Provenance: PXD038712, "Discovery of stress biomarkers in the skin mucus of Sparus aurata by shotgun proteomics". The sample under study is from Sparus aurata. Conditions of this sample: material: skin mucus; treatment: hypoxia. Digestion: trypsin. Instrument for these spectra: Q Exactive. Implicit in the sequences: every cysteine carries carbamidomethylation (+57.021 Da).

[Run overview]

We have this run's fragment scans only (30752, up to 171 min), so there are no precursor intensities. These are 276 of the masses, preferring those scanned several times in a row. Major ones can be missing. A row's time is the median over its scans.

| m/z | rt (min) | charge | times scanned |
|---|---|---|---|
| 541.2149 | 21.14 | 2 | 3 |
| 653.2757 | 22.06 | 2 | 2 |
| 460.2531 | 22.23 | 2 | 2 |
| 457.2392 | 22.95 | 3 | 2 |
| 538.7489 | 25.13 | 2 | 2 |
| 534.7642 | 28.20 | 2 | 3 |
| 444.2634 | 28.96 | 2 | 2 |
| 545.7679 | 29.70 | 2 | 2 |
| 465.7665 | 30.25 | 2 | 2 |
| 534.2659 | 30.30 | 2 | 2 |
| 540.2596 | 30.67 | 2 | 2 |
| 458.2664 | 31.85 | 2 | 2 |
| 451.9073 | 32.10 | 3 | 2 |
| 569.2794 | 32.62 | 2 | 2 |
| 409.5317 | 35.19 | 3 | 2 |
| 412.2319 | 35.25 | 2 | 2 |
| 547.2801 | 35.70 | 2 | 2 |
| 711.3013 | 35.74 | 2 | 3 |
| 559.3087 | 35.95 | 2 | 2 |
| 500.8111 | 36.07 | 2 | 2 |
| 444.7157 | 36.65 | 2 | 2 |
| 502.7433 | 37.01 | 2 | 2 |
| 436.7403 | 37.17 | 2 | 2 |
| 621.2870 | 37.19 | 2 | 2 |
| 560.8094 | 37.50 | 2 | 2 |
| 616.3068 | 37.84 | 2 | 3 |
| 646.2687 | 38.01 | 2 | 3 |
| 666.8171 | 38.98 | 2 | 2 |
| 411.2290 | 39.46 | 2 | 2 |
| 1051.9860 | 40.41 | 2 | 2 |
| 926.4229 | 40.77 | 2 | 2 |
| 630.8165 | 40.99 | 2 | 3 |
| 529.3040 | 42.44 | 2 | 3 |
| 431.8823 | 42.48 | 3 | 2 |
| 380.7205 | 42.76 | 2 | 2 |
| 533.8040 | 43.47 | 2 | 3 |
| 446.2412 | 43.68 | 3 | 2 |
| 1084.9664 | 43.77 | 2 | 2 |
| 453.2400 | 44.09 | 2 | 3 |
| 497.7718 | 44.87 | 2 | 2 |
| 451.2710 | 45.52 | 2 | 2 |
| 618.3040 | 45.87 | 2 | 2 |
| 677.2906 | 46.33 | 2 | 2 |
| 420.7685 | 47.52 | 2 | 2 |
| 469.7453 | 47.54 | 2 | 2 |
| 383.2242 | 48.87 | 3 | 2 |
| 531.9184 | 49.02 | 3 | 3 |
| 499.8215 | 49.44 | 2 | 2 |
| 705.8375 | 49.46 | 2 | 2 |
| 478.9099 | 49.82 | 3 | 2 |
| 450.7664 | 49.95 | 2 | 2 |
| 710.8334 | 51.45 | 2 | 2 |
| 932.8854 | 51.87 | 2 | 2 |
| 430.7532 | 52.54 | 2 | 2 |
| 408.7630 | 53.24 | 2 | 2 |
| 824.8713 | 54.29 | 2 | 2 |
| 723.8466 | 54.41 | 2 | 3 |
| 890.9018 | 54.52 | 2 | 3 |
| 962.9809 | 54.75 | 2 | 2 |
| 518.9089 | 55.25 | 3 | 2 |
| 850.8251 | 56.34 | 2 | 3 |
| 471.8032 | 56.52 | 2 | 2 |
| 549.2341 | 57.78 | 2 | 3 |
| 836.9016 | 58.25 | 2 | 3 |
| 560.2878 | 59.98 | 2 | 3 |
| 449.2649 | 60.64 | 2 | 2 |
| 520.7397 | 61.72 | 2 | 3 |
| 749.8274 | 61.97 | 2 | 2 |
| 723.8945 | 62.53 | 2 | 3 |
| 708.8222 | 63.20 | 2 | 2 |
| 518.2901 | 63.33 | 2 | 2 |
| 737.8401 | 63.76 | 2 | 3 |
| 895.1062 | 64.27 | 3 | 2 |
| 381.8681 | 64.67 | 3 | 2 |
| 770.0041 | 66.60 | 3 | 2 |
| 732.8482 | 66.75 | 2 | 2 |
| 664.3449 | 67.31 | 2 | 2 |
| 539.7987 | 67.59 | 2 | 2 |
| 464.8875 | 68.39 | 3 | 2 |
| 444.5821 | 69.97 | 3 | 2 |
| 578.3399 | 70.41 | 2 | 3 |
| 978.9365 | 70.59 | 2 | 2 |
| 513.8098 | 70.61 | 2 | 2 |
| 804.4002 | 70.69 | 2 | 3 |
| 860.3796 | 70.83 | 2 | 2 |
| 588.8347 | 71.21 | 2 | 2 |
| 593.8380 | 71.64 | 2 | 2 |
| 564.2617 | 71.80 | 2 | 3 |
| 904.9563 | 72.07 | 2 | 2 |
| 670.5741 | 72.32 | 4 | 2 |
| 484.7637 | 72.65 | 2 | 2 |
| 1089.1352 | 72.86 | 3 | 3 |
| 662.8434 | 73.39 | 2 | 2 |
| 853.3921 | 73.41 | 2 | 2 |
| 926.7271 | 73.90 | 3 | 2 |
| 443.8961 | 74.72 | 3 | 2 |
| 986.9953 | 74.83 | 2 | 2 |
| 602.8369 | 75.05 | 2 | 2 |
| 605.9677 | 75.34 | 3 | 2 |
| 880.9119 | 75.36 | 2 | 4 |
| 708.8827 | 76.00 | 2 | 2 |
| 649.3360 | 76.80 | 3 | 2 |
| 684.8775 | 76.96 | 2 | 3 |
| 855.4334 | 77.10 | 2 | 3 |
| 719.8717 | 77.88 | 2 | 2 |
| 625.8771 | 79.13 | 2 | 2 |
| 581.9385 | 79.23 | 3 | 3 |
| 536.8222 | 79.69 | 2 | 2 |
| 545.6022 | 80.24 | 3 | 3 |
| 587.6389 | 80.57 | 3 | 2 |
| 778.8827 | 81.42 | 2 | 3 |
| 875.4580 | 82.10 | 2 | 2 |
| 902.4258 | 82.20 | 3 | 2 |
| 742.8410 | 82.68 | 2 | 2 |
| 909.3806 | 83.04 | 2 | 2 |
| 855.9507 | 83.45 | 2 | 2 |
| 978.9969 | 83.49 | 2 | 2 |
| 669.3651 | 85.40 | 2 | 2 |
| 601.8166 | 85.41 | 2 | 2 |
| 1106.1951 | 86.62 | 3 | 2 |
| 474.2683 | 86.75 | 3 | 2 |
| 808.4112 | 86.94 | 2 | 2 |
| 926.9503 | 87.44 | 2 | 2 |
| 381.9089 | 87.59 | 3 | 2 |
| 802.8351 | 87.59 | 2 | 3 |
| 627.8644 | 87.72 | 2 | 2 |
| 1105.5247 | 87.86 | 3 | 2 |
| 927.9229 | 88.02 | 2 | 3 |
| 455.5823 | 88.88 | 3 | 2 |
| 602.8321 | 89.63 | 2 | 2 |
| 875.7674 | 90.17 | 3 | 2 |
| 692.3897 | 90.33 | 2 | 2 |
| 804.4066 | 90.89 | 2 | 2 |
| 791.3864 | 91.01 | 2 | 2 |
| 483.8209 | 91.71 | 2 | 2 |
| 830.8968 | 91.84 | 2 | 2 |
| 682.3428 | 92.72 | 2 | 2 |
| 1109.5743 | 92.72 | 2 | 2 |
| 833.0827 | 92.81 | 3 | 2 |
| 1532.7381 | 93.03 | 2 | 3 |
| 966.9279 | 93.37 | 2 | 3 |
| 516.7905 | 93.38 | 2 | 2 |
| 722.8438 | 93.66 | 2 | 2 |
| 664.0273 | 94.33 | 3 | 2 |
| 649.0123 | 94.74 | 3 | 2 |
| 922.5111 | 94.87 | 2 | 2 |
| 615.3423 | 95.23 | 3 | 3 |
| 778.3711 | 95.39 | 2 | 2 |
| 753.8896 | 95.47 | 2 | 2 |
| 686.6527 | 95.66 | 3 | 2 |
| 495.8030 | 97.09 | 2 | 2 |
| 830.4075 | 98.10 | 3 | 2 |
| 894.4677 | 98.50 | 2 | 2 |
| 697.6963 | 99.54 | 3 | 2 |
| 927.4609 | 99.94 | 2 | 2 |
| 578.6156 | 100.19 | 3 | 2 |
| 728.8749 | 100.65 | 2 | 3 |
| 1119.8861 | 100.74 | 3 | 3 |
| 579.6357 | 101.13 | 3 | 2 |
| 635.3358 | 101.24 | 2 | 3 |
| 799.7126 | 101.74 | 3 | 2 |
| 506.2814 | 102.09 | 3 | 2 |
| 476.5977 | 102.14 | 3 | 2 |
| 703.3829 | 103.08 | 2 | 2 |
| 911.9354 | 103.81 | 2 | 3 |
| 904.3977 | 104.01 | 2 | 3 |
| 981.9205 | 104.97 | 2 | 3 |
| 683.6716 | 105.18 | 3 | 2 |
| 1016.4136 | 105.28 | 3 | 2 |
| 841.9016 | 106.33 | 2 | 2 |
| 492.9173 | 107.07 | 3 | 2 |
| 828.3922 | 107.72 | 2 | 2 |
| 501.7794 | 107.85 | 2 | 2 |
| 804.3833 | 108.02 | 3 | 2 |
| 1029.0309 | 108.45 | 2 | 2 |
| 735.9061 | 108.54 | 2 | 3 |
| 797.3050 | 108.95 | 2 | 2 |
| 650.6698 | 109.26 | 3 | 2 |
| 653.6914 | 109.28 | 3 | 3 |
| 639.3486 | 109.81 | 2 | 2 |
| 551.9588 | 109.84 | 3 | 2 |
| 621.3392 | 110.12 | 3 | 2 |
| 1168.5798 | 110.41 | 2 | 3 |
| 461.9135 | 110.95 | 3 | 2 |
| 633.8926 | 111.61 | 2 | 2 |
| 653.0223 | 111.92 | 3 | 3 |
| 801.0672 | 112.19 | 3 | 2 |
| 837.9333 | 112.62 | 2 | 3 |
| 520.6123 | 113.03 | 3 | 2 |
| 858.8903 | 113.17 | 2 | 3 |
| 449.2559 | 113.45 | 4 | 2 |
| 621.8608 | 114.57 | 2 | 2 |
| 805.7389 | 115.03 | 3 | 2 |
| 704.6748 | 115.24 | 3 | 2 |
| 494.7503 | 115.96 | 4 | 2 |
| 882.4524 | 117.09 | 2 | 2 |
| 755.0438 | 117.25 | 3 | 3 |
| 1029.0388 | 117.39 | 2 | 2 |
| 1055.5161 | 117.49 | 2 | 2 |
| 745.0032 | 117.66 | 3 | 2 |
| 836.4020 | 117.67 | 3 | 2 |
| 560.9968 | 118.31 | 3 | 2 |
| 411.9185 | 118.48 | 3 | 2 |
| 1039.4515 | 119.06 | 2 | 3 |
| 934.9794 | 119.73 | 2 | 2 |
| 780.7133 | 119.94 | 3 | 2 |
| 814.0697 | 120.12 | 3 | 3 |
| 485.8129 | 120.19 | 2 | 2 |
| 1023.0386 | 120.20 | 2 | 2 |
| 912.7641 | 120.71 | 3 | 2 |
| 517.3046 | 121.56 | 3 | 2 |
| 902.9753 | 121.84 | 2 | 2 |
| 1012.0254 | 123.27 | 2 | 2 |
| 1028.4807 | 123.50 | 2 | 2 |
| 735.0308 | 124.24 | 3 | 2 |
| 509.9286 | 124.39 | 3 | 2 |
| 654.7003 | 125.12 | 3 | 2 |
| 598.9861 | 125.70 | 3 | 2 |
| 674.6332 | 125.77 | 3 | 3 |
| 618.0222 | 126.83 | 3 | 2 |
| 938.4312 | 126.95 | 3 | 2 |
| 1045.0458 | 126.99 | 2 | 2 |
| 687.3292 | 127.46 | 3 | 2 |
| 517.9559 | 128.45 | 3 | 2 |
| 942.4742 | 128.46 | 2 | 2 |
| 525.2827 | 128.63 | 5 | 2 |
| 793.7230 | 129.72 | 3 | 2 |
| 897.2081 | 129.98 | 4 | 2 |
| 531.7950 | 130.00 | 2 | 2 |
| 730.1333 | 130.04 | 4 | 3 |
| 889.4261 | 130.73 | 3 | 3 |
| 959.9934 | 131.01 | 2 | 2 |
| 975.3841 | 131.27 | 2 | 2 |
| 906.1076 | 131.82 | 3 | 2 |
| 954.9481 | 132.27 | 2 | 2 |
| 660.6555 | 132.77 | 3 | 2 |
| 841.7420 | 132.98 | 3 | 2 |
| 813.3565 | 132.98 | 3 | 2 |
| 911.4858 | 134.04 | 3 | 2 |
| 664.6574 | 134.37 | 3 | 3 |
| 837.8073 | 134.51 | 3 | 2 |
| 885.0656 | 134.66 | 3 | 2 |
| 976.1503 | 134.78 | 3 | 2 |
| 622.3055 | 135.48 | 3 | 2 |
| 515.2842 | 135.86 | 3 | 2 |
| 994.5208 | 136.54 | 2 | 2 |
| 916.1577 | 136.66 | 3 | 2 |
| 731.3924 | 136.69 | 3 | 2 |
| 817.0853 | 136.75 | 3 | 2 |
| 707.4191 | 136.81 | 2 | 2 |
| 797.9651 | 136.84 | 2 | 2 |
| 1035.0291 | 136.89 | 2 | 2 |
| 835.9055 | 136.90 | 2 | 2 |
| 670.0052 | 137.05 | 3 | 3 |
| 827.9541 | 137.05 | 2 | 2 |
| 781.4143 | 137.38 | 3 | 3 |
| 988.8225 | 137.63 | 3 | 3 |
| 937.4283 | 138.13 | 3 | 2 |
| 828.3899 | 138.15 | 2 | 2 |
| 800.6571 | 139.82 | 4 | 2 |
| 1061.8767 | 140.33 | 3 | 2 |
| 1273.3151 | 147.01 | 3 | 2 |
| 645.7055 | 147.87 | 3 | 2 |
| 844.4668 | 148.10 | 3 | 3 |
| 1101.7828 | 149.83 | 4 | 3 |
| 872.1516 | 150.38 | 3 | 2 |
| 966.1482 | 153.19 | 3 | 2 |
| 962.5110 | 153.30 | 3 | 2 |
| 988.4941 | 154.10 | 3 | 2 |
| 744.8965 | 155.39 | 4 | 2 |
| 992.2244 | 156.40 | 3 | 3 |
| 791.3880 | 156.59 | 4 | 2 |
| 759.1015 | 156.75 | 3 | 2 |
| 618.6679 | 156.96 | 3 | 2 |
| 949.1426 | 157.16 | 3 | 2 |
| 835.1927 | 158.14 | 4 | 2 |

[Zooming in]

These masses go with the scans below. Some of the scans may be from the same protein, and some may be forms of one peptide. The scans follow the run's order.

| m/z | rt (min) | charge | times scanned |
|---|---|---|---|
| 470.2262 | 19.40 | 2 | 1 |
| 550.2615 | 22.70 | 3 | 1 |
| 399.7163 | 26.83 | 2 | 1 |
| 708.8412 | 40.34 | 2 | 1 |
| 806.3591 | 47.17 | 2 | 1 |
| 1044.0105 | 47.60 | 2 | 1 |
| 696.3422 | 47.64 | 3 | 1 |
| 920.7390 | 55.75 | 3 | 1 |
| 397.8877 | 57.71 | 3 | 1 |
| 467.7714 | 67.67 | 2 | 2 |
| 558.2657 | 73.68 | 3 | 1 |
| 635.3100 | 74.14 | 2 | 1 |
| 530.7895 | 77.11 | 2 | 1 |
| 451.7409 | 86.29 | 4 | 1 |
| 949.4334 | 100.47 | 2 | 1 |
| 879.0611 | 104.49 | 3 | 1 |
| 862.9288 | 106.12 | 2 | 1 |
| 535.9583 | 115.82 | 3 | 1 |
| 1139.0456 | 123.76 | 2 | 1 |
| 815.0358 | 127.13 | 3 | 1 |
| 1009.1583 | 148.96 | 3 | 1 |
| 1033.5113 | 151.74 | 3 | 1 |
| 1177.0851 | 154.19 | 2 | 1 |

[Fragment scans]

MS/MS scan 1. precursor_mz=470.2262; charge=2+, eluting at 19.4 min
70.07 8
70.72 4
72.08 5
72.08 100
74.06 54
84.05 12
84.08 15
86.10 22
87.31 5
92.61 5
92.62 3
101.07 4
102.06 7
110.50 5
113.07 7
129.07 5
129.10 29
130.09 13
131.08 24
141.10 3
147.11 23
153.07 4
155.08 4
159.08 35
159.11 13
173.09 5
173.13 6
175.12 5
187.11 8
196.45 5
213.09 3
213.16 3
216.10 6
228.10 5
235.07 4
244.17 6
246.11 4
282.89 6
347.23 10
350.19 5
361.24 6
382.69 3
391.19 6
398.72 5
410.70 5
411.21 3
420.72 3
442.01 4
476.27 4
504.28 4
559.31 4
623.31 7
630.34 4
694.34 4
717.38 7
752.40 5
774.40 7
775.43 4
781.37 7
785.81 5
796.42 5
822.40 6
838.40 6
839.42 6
Ranked matches: {"TGSAM[Oxidation]DTLK": "very high"}
Source protein: D-arabinitol 2-dehydrogenase [ribulose-forming] (zgc:113054, A0A671XCN7)
Fragment assignments: a1 at 74.06, b2 at 159.08, y1-H2O at 129.10, a2 at 131.08, y1 at 147.11, imm. L/I at 86.10, imm. K-NH3 at 84.08, y1-NH3 at 130.09, y8-CH4SO at 774.40, y7-CH4SO at 717.38, y7 at 781.37, y5 at 623.31, y3 at 361.24, GSA internal at 216.10, y7^2+ at 391.19, y8 at 838.40, y8-H2O^2+ at 410.70, b3-H2O at 228.10, y6 at 694.34, b3 at 246.11, y4 at 476.27, y6-CH4SO at 630.34, y5-CH4SO at 559.31

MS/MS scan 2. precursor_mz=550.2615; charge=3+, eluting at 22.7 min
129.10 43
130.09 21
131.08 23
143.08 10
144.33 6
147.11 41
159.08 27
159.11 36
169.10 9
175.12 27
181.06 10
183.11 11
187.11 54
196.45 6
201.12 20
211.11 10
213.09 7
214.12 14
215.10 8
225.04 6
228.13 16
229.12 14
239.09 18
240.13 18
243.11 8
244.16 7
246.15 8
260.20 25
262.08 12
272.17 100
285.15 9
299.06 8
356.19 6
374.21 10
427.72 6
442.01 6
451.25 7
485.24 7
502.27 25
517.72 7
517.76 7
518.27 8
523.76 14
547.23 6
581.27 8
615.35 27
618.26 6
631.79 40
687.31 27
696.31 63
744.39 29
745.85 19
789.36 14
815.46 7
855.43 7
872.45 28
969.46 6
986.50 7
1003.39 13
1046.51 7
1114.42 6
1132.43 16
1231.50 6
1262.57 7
Ranked matches: {"ASVETDEENREEIK": "very high"}
Source protein: AT hook containing transcription factor 1 (ahctf1, A0A671UV45)
Fragment assignments: y11^2+ at 696.31, y1-H2O at 129.10, y1 at 147.11, y10^2+ at 631.79, y11-H2O^2+ at 687.31, b2 at 159.08, y2 at 260.20, a2 at 131.08, y1-NH3 at 130.09, y12^2+ at 745.85, b3-H2O at 240.13, y13^2+ at 789.36, y8^2+ at 523.76, y9^2+ at 581.27, y8 at 1046.51, y10 at 1262.57

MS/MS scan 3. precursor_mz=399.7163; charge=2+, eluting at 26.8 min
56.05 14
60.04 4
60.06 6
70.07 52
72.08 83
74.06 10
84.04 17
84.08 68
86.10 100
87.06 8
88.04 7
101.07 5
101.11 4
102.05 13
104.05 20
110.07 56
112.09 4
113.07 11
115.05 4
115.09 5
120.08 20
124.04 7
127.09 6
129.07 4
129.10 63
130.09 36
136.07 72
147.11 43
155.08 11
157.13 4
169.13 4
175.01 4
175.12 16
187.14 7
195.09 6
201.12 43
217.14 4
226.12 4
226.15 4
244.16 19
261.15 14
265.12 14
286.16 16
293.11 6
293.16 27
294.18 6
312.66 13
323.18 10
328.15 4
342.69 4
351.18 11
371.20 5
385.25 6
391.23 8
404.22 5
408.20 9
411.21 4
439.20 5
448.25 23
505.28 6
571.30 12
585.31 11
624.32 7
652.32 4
Ranked matches: {"GGVHGPFK": "very high"}
Source protein: Complement C1q-like protein 4 (LOC115589657, A0A671VUY3)
Fragment assignments: imm. V at 72.08, imm. K-NH3 at 84.08, y1-H2O at 129.10, imm. H at 110.07, imm. P at 70.07, y1 at 147.11, y1-NH3 at 130.09, y5^2+ at 293.16, y4 at 448.25, imm. F at 120.08, y5 at 585.31, b4 at 351.18, a4 at 323.18, b5 at 408.20, a2 at 87.06, y3 at 391.23, a7 at 624.32, y2 at 294.18, HGPF internal at 439.20, y7^2+ at 371.20, b7 at 652.32, y6^2+ at 342.69, b2 at 115.05, imm. K at 101.11

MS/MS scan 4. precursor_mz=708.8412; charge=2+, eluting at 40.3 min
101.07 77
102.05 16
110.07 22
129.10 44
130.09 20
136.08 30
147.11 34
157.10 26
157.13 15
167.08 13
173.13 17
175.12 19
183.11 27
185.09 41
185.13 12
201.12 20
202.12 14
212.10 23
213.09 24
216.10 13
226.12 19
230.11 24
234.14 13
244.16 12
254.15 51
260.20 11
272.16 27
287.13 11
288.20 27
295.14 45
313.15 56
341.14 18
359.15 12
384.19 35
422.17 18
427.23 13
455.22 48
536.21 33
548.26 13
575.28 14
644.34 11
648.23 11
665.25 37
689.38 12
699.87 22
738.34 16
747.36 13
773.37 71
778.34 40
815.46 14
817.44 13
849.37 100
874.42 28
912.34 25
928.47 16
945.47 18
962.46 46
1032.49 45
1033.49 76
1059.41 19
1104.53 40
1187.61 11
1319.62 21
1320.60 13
Ranked matches: {"PSQAAIAIENCDK": "very high"}
Source protein: RNA binding motif protein 45 (RBM45, A0A671VN92)
Fragment assignments: y7 at 849.37, imm. Q at 101.07, y9 at 1033.49, b3 at 313.15, b5 at 455.22, y8 at 962.46, b3-H2O at 295.14, y1-H2O at 129.10, b2 at 185.09, y6 at 778.34, y10 at 1104.53, y5 at 665.25, b4 at 384.19, y1 at 147.11, y4 at 536.21, a2 at 157.10, y12 at 1319.62, y1-NH3 at 130.09, y3 at 422.17, imm. E at 102.05, AI-CO internal at 157.13, SQ internal at 216.10, b2-H2O at 167.08, a5 at 427.23, AI internal at 185.13, y5-NH3 at 648.23, SQA internal at 287.13

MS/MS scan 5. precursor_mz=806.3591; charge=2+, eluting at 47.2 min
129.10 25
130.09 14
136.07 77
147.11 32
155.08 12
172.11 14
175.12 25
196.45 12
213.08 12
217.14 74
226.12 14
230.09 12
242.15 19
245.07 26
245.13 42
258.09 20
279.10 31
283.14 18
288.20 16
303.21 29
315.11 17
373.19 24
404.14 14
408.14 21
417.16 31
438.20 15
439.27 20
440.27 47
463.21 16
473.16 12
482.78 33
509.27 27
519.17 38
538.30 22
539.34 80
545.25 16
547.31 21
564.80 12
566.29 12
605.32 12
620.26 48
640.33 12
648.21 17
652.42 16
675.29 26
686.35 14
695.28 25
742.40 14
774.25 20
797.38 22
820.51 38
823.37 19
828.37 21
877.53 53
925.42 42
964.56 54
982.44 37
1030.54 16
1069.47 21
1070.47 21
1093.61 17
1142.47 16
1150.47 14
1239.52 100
Ranked matches: {"MLQPCGPPADKPDDA": "very high"}
Source protein: Splicing factor 3B subunit 5 (SF3B5, A0A671YRH0)
Fragment assignments: y12 at 1239.52, a2 at 217.14, y12^2+ at 620.26, b2 at 245.13, y9 at 925.42, y10 at 982.44, y4 at 417.16, PPADK internal at 509.27, y13-H2O^2+ at 675.29, b3 at 373.19, y8 at 828.37, PCG internal at 315.11, y5 at 545.25, y11 at 1142.47, y9^2+ at 463.21

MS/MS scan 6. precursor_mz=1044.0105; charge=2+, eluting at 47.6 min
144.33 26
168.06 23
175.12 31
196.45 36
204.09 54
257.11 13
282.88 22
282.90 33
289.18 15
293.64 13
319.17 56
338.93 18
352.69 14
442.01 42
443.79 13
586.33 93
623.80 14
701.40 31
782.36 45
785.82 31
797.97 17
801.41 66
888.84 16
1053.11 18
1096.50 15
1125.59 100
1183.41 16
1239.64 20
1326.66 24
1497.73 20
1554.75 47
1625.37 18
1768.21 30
Ranked matches: {"SSTGSLGGNSNPNISQPAVGSR": "high"}
Source protein: BRISC and BRCA1-A complex member 1 (BABAM1, A0A671XVE1)
Fragment assignments: y11 at 1125.59, y6 at 586.33, y8 at 801.41, y3 at 319.17, y16 at 1554.75, y1 at 175.12, y13 at 1326.66, y15 at 1497.73, y12 at 1239.64

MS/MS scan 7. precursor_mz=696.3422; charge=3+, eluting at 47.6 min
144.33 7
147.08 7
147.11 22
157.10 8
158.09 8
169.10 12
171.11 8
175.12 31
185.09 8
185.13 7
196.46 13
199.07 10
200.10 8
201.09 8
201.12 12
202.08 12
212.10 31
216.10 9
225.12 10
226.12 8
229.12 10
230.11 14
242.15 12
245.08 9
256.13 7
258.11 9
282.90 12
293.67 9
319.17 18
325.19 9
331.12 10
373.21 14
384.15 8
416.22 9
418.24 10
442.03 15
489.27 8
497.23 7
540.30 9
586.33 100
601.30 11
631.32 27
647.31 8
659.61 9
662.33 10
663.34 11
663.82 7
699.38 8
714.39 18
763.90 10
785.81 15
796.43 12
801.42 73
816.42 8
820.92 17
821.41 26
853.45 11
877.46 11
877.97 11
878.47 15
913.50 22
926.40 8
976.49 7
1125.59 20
Same neutral mass as scan 6, at another charge and at about the same time. Shared peaks include scan 6's y1, y3, y6, y8 and y11.
Ranked matches: {"SSTGSLGGNSNPNISQPAVGSR": "high"}
Source protein: BRISC and BRCA1-A complex member 1 (BABAM1, A0A671XVE1)
Fragment assignments: y6 at 586.33, y8 at 801.42, y1 at 175.12, y11 at 1125.59, y3 at 319.17, y7 at 714.39, y4 at 418.24, PNI internal at 325.19, y6^2+ at 293.67, b3-H2O at 258.11, y1-NH3 at 158.09, y5 at 489.27, a2 at 147.08

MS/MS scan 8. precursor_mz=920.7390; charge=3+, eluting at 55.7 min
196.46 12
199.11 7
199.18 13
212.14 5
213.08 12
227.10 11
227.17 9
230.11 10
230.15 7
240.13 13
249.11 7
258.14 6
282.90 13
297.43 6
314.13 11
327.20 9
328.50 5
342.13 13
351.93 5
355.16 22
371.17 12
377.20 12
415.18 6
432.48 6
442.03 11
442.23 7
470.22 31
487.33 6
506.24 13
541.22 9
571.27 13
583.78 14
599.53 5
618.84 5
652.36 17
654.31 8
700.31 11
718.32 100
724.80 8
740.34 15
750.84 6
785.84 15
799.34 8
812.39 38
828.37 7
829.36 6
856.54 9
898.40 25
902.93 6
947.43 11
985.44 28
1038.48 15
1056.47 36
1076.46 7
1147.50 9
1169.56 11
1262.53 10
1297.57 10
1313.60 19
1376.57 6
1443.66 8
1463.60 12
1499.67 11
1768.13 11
Ranked matches: {"DPTKPICPEQMSNDAETQPDEKTE": "very high"}
Source protein: Uncharacterized protein (A0A671U2A2)
Fragment assignments: y6 at 718.32, b7 at 812.39, PDEK internal at 470.22, PEQ internal at 355.16, b6 at 652.36, b9 at 1038.48, b10^2+ at 583.78, EK-H2O internal at 240.13, y4 at 506.24, PDE internal at 342.13, PDEKT internal at 571.27, b2 at 213.08, PIC internal at 371.17, y13 at 1463.60, y3 at 377.20, b3 at 314.13, y8 at 947.43, y6-H2O at 700.31, PE internal at 227.10, y11 at 1262.53, b11 at 1297.57, TQ internal at 230.11, y10 at 1147.50, PTK internal at 327.20, b4 at 442.23, PT internal at 199.11, y7-H2O at 828.37, y9 at 1076.46, y2 at 249.11, TK internal at 230.15, y12 at 1376.57, y7-NH3 at 829.36, y7-NH3^2+ at 415.18, EK internal at 258.14, TK-H2O internal at 212.14

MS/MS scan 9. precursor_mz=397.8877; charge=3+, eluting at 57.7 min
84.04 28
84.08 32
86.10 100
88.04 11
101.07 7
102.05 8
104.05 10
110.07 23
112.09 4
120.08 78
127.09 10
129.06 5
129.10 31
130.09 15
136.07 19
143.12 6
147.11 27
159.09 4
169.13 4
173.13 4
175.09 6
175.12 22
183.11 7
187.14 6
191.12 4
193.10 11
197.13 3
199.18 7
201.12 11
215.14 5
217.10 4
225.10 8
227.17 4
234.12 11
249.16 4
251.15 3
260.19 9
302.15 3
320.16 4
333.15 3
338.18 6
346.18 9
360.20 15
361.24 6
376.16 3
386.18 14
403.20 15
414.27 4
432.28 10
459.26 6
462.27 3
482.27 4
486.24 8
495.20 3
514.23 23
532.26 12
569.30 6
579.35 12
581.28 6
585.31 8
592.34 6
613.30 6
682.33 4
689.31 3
Ranked matches: {"RDGGQVFATLK": "very high"}
Source protein: Proteasome subunit beta (PSMB9, A0A671XE06)
Fragment assignments: imm. L/I at 86.10, imm. F at 120.08, imm. K-NH3 at 84.08, y1-H2O at 129.10, imm. Q-NH3 at 84.04, y1 at 147.11, b5 at 514.23, y1-NH3 at 130.09, b4 at 386.18, y5 at 579.35, imm. D at 88.04, y4 at 432.28, y2 at 260.19, a5 at 486.24, a6 at 585.31, imm. Q at 101.07, TL-CO internal at 187.14, b6 at 613.30, y3 at 361.24, TL internal at 215.14, imm. R-NH3 at 112.09, y4-H2O at 414.27, FAT internal at 320.16, FAT-H2O internal at 302.15, TL-H2O internal at 197.13

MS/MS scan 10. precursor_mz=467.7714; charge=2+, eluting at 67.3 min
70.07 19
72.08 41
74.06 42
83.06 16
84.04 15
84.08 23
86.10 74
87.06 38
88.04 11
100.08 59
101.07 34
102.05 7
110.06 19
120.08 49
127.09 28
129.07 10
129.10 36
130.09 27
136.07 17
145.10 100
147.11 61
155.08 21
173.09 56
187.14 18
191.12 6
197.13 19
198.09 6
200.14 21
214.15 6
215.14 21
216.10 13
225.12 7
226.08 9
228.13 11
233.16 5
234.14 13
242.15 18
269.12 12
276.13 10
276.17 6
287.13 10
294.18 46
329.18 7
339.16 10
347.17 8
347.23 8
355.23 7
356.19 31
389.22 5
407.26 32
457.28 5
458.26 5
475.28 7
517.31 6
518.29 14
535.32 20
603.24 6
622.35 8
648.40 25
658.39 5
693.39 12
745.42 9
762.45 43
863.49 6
Ranked matches: {"ATNLQLFK": "very high"}
Source protein: Complement C1q-like protein 4 (LOC115589657, A0A671VUY3)
Fragment assignments: a2 at 145.10, imm. L/I at 86.10, y1 at 147.11, b2 at 173.09, imm. F at 120.08, y2 at 294.18, y6 at 762.45, imm. T at 74.06, imm. N at 87.06, y1-H2O at 129.10, imm. Q at 101.07, y3 at 407.26, NLQ internal at 356.19, y1-NH3 at 130.09, y5 at 648.40, imm. K-NH3 at 84.08, b2-H2O at 155.08, NL-CO internal at 200.14, y4 at 535.32, LQ internal at 242.15, imm. Q-NH3 at 84.04, y4-NH3 at 518.29, TN internal at 216.10, b3-H2O at 269.12, NL internal at 228.13, b3 at 287.13, y6-NH3 at 745.42, TNL internal at 329.18, LQL internal at 355.23, y4-H2O at 517.31, LQ-CO internal at 214.15, TN-H2O internal at 198.09, y7 at 863.49, y2-H2O at 276.17, QLF internal at 389.22

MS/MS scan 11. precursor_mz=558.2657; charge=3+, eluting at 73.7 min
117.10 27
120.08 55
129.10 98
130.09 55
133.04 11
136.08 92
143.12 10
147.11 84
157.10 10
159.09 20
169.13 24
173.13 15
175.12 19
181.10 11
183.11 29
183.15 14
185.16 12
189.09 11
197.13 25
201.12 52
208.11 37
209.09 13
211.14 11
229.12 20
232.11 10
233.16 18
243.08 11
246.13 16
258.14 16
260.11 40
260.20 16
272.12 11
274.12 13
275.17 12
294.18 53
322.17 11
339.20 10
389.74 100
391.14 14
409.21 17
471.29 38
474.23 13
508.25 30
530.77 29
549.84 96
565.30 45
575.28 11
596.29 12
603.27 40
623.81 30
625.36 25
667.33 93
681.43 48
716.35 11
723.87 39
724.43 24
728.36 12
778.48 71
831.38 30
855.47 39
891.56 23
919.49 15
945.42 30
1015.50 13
Ranked matches: {"SERTELDNYGVDFK": "very high"}
Source protein: Si:dkey-17e16.9 (LOC115573718, A0A671WXM6)
Fragment assignments: y1-H2O at 129.10, imm. Y at 136.08, y1 at 147.11, y1-NH3 at 130.09, imm. F at 120.08, y2 at 294.18, y5 at 565.30, b5 at 603.27, b7 at 831.38, b8 at 945.42, y3 at 409.21, y4-NH3^2+ at 246.13, b4 at 474.23, y6 at 728.36, a2 at 189.09, b6 at 716.35, GVD internal at 272.12, a5 at 575.28

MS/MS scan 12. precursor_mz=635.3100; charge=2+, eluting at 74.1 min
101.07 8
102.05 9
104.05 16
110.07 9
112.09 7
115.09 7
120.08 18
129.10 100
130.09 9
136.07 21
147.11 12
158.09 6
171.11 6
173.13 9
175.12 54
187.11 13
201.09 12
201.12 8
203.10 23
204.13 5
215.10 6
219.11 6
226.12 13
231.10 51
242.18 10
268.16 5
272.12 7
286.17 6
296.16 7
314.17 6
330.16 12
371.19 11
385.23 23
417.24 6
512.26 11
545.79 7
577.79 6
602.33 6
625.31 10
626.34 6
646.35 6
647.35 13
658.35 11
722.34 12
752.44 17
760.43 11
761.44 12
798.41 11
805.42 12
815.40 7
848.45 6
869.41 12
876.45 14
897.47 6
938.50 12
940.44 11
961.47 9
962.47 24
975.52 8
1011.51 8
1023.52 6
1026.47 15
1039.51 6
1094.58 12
Ranked matches: {"TEVAFGTM[Oxidation]LER": "very high"}
Source protein: a variant or close relative of Complement C1q-like protein 4 (LOC115589657, A0A671VUY3)
Fragment assignments: y1 at 175.12, b2 at 231.10, a2 at 203.10, imm. F at 120.08, imm. M at 104.05, y8-CH4SO at 876.45, b3 at 330.16, y6 at 722.34, y7-CH4SO at 805.42, y7 at 869.41, y6-CH4SO at 658.35, y8 at 940.44, imm. E at 102.05, y9-CH4SO at 975.52, imm. R-NH3 at 112.09, y9 at 1039.51, y3 at 417.24, y1-NH3 at 158.09

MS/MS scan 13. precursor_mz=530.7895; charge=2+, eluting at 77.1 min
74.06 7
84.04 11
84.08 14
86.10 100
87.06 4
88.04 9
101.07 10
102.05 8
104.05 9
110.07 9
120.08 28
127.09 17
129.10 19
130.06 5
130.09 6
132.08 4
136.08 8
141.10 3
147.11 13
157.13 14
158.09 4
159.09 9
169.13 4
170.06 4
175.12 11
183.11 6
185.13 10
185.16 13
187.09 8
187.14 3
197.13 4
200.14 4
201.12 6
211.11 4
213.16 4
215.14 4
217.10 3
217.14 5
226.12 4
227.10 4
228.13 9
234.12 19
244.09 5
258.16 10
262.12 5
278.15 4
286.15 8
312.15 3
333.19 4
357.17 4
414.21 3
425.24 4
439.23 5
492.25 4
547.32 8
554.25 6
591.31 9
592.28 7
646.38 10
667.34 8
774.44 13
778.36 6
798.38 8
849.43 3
Ranked matches: {"LNEIVDVMK": "very high"}
Source protein: RWD domain-containing protein 1 (RWDD1, A0A671U2V9)
Fragment assignments: imm. L/I at 86.10, y1-H2O at 129.10, imm. K-NH3 at 84.08, y1 at 147.11, imm. E-H2O at 84.04, imm. M at 104.05, y5 at 591.31, imm. D at 88.04, b2 at 228.13, imm. E at 102.05, y1-NH3 at 130.09, y4 at 492.25, imm. N at 87.06, b3 at 357.17, y2 at 278.15, a2 at 200.14, b2-NH3 at 211.11
Likely co-fragmented peptide: NFMIDTYR, 2+, precursor 530.25. Ions: y1 at 175.12, b2 at 262.12, y3 at 439.23, y4 at 554.25, y5 at 667.34, y6 at 798.38

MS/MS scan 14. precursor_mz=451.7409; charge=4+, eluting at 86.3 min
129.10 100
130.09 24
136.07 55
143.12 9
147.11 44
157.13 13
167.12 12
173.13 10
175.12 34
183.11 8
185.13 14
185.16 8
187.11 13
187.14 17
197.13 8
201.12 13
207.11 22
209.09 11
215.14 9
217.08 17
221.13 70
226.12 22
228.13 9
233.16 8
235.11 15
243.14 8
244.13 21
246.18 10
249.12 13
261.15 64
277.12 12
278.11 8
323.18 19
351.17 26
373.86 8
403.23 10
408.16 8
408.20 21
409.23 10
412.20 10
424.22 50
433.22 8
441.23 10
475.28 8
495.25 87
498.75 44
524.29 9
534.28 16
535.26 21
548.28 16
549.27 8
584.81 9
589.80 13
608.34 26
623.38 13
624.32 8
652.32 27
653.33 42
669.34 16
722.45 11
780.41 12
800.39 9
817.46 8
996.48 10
Compared with scan 3, the neutral mass is about 1005.52 Da heavier. Recurring here: scan 3's b4, b5, b7 and y1.
Ranked matches: {"GGVHGPFKTDVTLAYNK": "very high"}
Source protein: Complement C1q-like protein 4 (LOC115589657, A0A671VUY3)
Fragment assignments: y1-H2O at 129.10, y4 at 495.25, y2 at 261.15, imm. Y at 136.07, y3 at 424.22, y1 at 147.11, b10^2+ at 498.75, b7 at 652.32, b4 at 351.17, y5 at 608.34, y1-NH3 at 130.09, AY-CO internal at 207.11, b5 at 408.20, y2-NH3 at 244.13, a4 at 323.18, TD internal at 217.08, TL-CO internal at 187.14, b11^2+ at 548.28, AY internal at 235.11, LA internal at 185.13, VT internal at 201.12, b12-H2O^2+ at 589.80, LA-CO internal at 157.13, b8 at 780.41, VT-CO internal at 173.13, b9^2+ at 441.23, b10 at 996.48, TL internal at 215.14, a7 at 624.32, YN internal at 278.11, TL-H2O internal at 197.13, y2-H2O at 243.14, VT-H2O internal at 183.11

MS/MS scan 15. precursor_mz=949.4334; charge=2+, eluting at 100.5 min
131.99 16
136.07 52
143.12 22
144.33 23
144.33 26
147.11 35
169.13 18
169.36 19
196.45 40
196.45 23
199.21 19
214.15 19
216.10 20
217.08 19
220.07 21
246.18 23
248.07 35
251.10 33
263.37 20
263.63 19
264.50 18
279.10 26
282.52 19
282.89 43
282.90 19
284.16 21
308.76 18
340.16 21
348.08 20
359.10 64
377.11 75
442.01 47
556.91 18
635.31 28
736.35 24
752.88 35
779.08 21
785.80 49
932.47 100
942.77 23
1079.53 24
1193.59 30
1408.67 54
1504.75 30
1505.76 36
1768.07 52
Ranked matches: {"CSELSQNFPVTEEMVK": "very high"}
Source protein: Si:dkey-17e16.9 (LOC115573718, A0A671WXM6)
Fragment assignments: y8 at 932.47, b3 at 377.11, b3-H2O at 359.10, y12 at 1408.67, y1 at 147.11, b2 at 248.07, y10 at 1193.59, y5 at 635.31, y6 at 736.35, y9 at 1079.53, y2 at 246.18, a2 at 220.07, SQ internal at 216.10, SE internal at 217.08

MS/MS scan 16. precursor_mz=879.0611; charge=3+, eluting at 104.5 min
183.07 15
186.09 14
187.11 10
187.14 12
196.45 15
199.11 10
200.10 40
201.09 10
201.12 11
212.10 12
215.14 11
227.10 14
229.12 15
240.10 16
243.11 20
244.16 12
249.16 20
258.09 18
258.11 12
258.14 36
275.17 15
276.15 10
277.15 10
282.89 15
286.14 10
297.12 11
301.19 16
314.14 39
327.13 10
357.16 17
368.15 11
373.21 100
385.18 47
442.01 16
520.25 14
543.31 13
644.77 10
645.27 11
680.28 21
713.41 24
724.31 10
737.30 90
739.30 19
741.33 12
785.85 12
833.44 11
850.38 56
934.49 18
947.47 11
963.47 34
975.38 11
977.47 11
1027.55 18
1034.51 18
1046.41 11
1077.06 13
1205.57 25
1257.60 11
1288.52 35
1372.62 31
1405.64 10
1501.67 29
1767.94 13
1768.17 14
Ranked matches: {"AQNAPCVTECVEAGNALLGCNMQK": "very high"}
Source protein: von Willebrand factor A domain-containing protein 5A-like (LOC115566878, A0A671W736)
Fragment assignments: y6 at 737.30, y7 at 850.38, b4 at 385.18, b2 at 200.10, b3 at 314.14, y2-NH3 at 258.14, y8 at 963.47, y11 at 1205.57, y5 at 680.28, AGN internal at 243.11, y9 at 1034.51, PCV internal at 357.16, EAG-H2O internal at 240.10, y2 at 275.17, b2-NH3 at 183.07, y4 at 520.25, EAG internal at 258.11, b7 at 741.33, b4-NH3 at 368.15, b3-NH3 at 297.12, y13 at 1405.64, b7-NH3 at 724.31
Likely co-fragmented peptide: SAVEDDDAGWGLGIPEK, 2+, precursor 879.91. Ions: y2 at 276.15, y3 at 373.21, y5 at 543.31, y7 at 713.41, y10 at 1027.55, y12 at 1257.60, y13 at 1372.62, y14 at 1501.67

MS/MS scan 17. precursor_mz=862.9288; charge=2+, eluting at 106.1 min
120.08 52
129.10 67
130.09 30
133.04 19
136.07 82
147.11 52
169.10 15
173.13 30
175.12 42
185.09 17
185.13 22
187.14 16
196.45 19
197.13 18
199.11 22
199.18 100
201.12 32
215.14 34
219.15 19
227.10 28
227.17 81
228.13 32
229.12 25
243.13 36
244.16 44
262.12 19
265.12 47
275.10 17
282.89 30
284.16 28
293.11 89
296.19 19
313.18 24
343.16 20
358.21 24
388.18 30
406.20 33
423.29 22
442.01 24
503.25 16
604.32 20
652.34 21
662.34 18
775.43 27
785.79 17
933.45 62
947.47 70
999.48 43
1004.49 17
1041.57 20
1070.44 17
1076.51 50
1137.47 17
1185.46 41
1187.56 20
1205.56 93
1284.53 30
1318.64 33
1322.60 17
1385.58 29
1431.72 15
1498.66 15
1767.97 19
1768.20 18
Ranked matches: {"LILTVDSTDDNYMPK": "high"}
Source protein: HECT domain containing 3 (HECTD3, A0A671WIB7)
Fragment assignments: a2 at 199.18, imm. Y at 136.07, b2 at 227.17, y1-H2O at 129.10, y1 at 147.11, y2 at 244.16, y10 at 1185.46, y1-NH3 at 130.09, y11 at 1284.53, y12 at 1385.58, b4-H2O at 423.29, y9 at 1070.44, y13 at 1498.66
Likely co-fragmented peptide: EYLIEEGDLSSEAIR, 2+, precursor 862.42. Ions: y1 at 175.12, b2 at 293.11, b3 at 406.20, y6 at 662.34, y7 at 775.43, y9 at 947.47, y10 at 1076.51, y11 at 1205.56, y12 at 1318.64, y13 at 1431.72

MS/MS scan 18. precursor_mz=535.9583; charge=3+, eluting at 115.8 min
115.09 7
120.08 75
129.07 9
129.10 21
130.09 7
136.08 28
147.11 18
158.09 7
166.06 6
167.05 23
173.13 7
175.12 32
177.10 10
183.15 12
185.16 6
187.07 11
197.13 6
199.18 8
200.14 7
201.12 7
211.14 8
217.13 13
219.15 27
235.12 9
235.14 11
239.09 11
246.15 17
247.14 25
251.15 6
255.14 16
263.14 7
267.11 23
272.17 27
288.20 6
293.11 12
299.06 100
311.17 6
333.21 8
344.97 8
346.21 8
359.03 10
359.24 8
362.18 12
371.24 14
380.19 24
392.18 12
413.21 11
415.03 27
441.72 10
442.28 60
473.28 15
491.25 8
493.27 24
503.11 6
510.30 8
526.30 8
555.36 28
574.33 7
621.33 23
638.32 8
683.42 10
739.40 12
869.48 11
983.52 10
Ranked matches: {"VFVYEVGEQIAVPR": "very high"}
Source protein: Dynein cytoplasmic 1 intermediate chain 2 (DYNC1I2, A0A671YSB8)
Fragment assignments: imm. F at 120.08, y4 at 442.28, y1 at 175.12, imm. Y at 136.08, y5 at 555.36, y2 at 272.17, a2 at 219.15, b2 at 247.14, y2-NH3 at 255.14, y3 at 371.24, VYE internal at 392.18, y8 at 869.48, y6 at 683.42, b5 at 638.32, b3 at 346.21, y1-NH3 at 158.09

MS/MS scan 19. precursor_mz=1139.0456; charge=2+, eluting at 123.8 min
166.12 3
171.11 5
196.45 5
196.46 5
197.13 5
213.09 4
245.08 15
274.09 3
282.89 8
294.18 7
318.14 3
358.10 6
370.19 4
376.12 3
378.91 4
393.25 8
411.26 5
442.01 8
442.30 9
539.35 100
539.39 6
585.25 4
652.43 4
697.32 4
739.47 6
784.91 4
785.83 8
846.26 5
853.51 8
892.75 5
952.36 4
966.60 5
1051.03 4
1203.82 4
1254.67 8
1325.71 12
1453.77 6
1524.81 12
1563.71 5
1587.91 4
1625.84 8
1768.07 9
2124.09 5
Ranked matches: {"EMDEFTAQAQCLNSLPPVVK": "very high"}
Source protein: Uncharacterized protein (A0A671U2A2)
Fragment assignments: y5 at 539.35, DE internal at 245.08, y12 at 1325.71, y14 at 1524.81, y4 at 442.30, PPVV internal at 393.25, y8 at 853.51, y11 at 1254.67, y15 at 1625.84, PPV internal at 294.18, b3-H2O at 358.10, y13 at 1453.77, y7 at 739.47, y9 at 966.60, PV internal at 197.13, b8 at 952.36, y6 at 652.43, b3 at 376.12

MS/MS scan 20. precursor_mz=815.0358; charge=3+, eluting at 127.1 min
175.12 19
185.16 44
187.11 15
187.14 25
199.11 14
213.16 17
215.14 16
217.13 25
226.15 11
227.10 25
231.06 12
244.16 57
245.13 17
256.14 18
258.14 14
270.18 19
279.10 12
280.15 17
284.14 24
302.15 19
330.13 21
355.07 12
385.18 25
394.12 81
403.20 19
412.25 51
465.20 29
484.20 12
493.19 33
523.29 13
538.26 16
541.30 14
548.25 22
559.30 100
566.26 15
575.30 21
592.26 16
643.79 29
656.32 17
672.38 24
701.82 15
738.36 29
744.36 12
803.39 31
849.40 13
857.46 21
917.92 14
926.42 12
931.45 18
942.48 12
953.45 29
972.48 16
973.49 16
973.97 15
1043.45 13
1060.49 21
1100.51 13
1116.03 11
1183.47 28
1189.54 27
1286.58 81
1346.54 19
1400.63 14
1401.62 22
Ranked matches: {"YDDVVPFGTYPEEQFDEPAPK": "very high"}
Source protein: Si:dkey-17e16.9 (LOC115573718, A0A671WXM6)
Fragment assignments: b3 at 394.12, y11 at 1286.58, y2 at 244.16, y4 at 412.25, b4 at 493.19, y7 at 803.39, a4 at 465.20, y11^2+ at 643.79, y10 at 1189.54, DDV internal at 330.13, y9 at 1060.49, PFG internal at 302.15, PFGT internal at 403.20, y8 at 931.45, y6 at 656.32, b5 at 592.26, PFGTY internal at 566.26, y5 at 541.30, y5-H2O at 523.29, y16^2+ at 926.42, b2 at 279.10, PEEQ internal at 484.20, y2-H2O at 226.15
Likely co-fragmented peptide: DDIEEDHLSEYFSQYGEIEK, 3+, precursor 816.02. Ions: b2 at 231.06, y5 at 575.30, y6 at 738.36, y8 at 953.45, b10 at 1183.47, b11 at 1346.54

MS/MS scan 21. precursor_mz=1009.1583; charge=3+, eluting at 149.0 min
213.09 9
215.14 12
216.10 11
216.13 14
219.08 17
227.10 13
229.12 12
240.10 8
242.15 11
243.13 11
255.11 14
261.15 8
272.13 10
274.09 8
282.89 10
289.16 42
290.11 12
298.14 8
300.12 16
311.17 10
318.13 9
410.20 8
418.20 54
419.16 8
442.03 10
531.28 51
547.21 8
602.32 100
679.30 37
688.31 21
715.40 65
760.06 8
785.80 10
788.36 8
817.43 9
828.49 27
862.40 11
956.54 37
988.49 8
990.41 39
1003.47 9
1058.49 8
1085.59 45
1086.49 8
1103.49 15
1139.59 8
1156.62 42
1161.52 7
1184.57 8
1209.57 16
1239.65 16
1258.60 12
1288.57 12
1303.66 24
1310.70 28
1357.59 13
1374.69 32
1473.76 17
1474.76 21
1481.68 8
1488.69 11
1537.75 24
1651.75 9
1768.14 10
Ranked matches: {"[Acetyl]-STSKPNMSDLGQSLYAM[Oxidation]AEQLIALENR": "very high"}
Source protein: Complement C1q-like protein 4 (LOC115589657, A0A671VUY3)
Fragment assignments: y5 at 602.32, y6 at 715.40, y3 at 418.20, y4 at 531.28, y9 at 1085.59, y2 at 289.16, y10 at 1156.62, b9 at 990.41, b13-H2O^2+ at 679.30, y8 at 956.54, y12 at 1374.69, y12-CH4SO at 1310.70, y7 at 828.49, y11 at 1303.66, y13 at 1537.75, b13^2+ at 688.31, y13-CH4SO iso1 at 1474.76, MS internal at 219.08, y13-CH4SO at 1473.76, b3-H2O at 300.12, y11-CH4SO at 1239.65, b10 at 1103.49, SK internal at 216.13, b13-H2O at 1357.59, LE-CO internal at 215.14, b12 at 1288.57, AM[Oxidation]A internal at 290.11, DL internal at 229.12, b14 at 1488.69, LE internal at 243.13, QS internal at 216.10, QL internal at 242.15, y2-NH3 at 272.13, precursor-NH3^3+ at 1003.47, b3 at 318.13, b2-H2O at 213.09, b15 at 1651.75, b7 at 788.36, AM[Oxidation]AE internal at 419.16, y10-NH3 at 1139.59

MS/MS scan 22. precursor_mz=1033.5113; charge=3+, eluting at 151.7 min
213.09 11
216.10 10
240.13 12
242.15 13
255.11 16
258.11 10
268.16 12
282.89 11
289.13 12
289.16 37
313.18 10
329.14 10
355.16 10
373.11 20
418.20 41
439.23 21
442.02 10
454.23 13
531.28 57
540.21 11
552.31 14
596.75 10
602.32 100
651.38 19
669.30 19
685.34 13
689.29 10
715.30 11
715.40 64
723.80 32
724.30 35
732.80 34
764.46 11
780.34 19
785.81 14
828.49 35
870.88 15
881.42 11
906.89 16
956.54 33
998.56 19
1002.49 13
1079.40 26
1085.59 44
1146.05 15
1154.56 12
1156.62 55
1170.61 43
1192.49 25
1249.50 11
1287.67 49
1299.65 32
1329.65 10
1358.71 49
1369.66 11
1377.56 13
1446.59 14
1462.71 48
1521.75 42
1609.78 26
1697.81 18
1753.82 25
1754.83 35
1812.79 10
Relative to scan 21, the neutral mass is about 73.06 Da heavier. The peaks in common include scan 21's y3, y4, y5, y6, y7, y8, y9 and y10.
Ranked matches: {"MSTSKPNMSDLGQSLYAMAEQLIALENR": "high"}
Source protein: Complement C1q-like protein 4 (LOC115589657, A0A671VUY3)
Fragment assignments: y5 at 602.32, y6 at 715.40, y4 at 531.28, y10 at 1156.62, y12 at 1358.71, y11 at 1287.67, y9 at 1085.59, y13 at 1521.75, y3 at 418.20, y2 at 289.16, y7 at 828.49, y8 at 956.54, QL internal at 242.15, QS internal at 216.10, AEQ internal at 329.14, EQ internal at 258.11, SKP internal at 313.18

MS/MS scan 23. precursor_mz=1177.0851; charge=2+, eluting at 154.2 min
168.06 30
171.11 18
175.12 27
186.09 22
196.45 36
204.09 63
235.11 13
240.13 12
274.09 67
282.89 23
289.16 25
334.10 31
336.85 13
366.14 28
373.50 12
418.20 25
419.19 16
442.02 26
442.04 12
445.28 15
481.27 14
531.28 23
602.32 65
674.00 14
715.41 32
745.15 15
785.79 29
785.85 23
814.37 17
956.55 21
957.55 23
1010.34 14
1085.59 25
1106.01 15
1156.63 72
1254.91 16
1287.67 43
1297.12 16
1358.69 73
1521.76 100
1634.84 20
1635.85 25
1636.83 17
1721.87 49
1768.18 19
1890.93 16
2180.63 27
Against scan 22, the neutral mass is about 745.36 Da lighter. Recurring here: scan 22's y5, y6, y8, y9, y10, y11, y12 and y13.
Ranked matches: {"MSDLGQSLYAMAEQLIALENR": "very high"}
Source protein: Complement C1q-like protein 4 (LOC115589657, A0A671VUY3)
Fragment assignments: y13 at 1521.76, y12 at 1358.69, y10 at 1156.63, y5 at 602.32, y15 at 1721.87, y11 at 1287.67, y6 at 715.41, b3 at 334.10, y1 at 175.12, y2 at 289.16, y3 at 418.20, y14 iso1 at 1635.85, y9 at 1085.59, y4 at 531.28, y8 iso1 at 957.55, GQ internal at 186.09, y8 at 956.55, y14 at 1634.84, LG internal at 171.11, b8-H2O at 814.37, YA internal at 235.11

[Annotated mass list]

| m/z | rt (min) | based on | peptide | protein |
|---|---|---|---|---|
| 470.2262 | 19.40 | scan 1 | TGSAM[Oxidation]DTLK | D-arabinitol 2-dehydrogenase [ribulose-forming] (A0A671XCN7) |
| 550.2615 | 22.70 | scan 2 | ASVETDEENREEIK | ahctf1 |
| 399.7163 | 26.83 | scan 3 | GGVHGPFK | Complement C1q-like protein 4 (A0A671VUY3) |
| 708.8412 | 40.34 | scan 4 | PSQAAIAIENCDK | RBM45 |
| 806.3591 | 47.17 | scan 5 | MLQPCGPPADKPDDA | SF3B5 |
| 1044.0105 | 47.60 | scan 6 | SSTGSLGGNSNPNISQPAVGSR | BABAM1 |
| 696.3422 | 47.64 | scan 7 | SSTGSLGGNSNPNISQPAVGSR | BABAM1 |
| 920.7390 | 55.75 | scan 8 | DPTKPICPEQMSNDAETQPDEKTE | Uncharacterized protein (A0A671U2A2) |
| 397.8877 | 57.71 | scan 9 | RDGGQVFATLK | PSMB9 |
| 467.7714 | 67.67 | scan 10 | ATNLQLFK | Complement C1q-like protein 4 (A0A671VUY3) |
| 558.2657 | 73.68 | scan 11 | SERTELDNYGVDFK | Si:dkey-17e16.9 (A0A671WXM6) |
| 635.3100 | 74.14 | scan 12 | TEVAFGTM[Oxidation]LER | a variant or close relative of Complement C1q-like protein 4 (A0A671VUY3) |
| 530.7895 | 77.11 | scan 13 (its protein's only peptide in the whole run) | LNEIVDVMK | RWDD1 (rests on one peptide) |
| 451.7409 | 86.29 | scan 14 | GGVHGPFKTDVTLAYNK | Complement C1q-like protein 4 (A0A671VUY3) |
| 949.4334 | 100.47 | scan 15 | CSELSQNFPVTEEMVK | Si:dkey-17e16.9 (A0A671WXM6) |
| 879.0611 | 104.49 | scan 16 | AQNAPCVTECVEAGNALLGCNMQK | von Willebrand factor A domain-containing protein 5A-like (A0A671W736) |
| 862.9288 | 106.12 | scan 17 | LILTVDSTDDNYMPK | HECTD3 |
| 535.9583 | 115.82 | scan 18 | VFVYEVGEQIAVPR | DYNC1I2 |
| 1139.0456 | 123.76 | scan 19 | EMDEFTAQAQCLNSLPPVVK | Uncharacterized protein (A0A671U2A2) |
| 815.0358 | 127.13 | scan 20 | YDDVVPFGTYPEEQFDEPAPK | Si:dkey-17e16.9 (A0A671WXM6) |
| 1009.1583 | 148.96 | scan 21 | [Acetyl]-STSKPNMSDLGQSLYAM[Oxidation]AEQLIALENR | Complement C1q-like protein 4 (A0A671VUY3) |
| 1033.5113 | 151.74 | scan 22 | MSTSKPNMSDLGQSLYAMAEQLIALENR | Complement C1q-like protein 4 (A0A671VUY3) |
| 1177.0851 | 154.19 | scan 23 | MSDLGQSLYAMAEQLIALENR | Complement C1q-like protein 4 (A0A671VUY3) |

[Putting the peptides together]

- Scans 3, 10, 12, 14, 21, 22 and 23: 7 peptides of Complement C1q-like protein 4 (LOC115589657, A0A671VUY3) or of its close relatives.
- Scans 8 and 19: 2 peptides of Uncharacterized protein (A0A671U2A2). These scans cover residues 145-188 of its 188 residues.
- Scans 11, 15 and 20: 3 peptides of Si:dkey-17e16.9 (LOC115573718, A0A671WXM6). These scans cover residues 33-46, 223-238 and 571-591 of its 633 residues.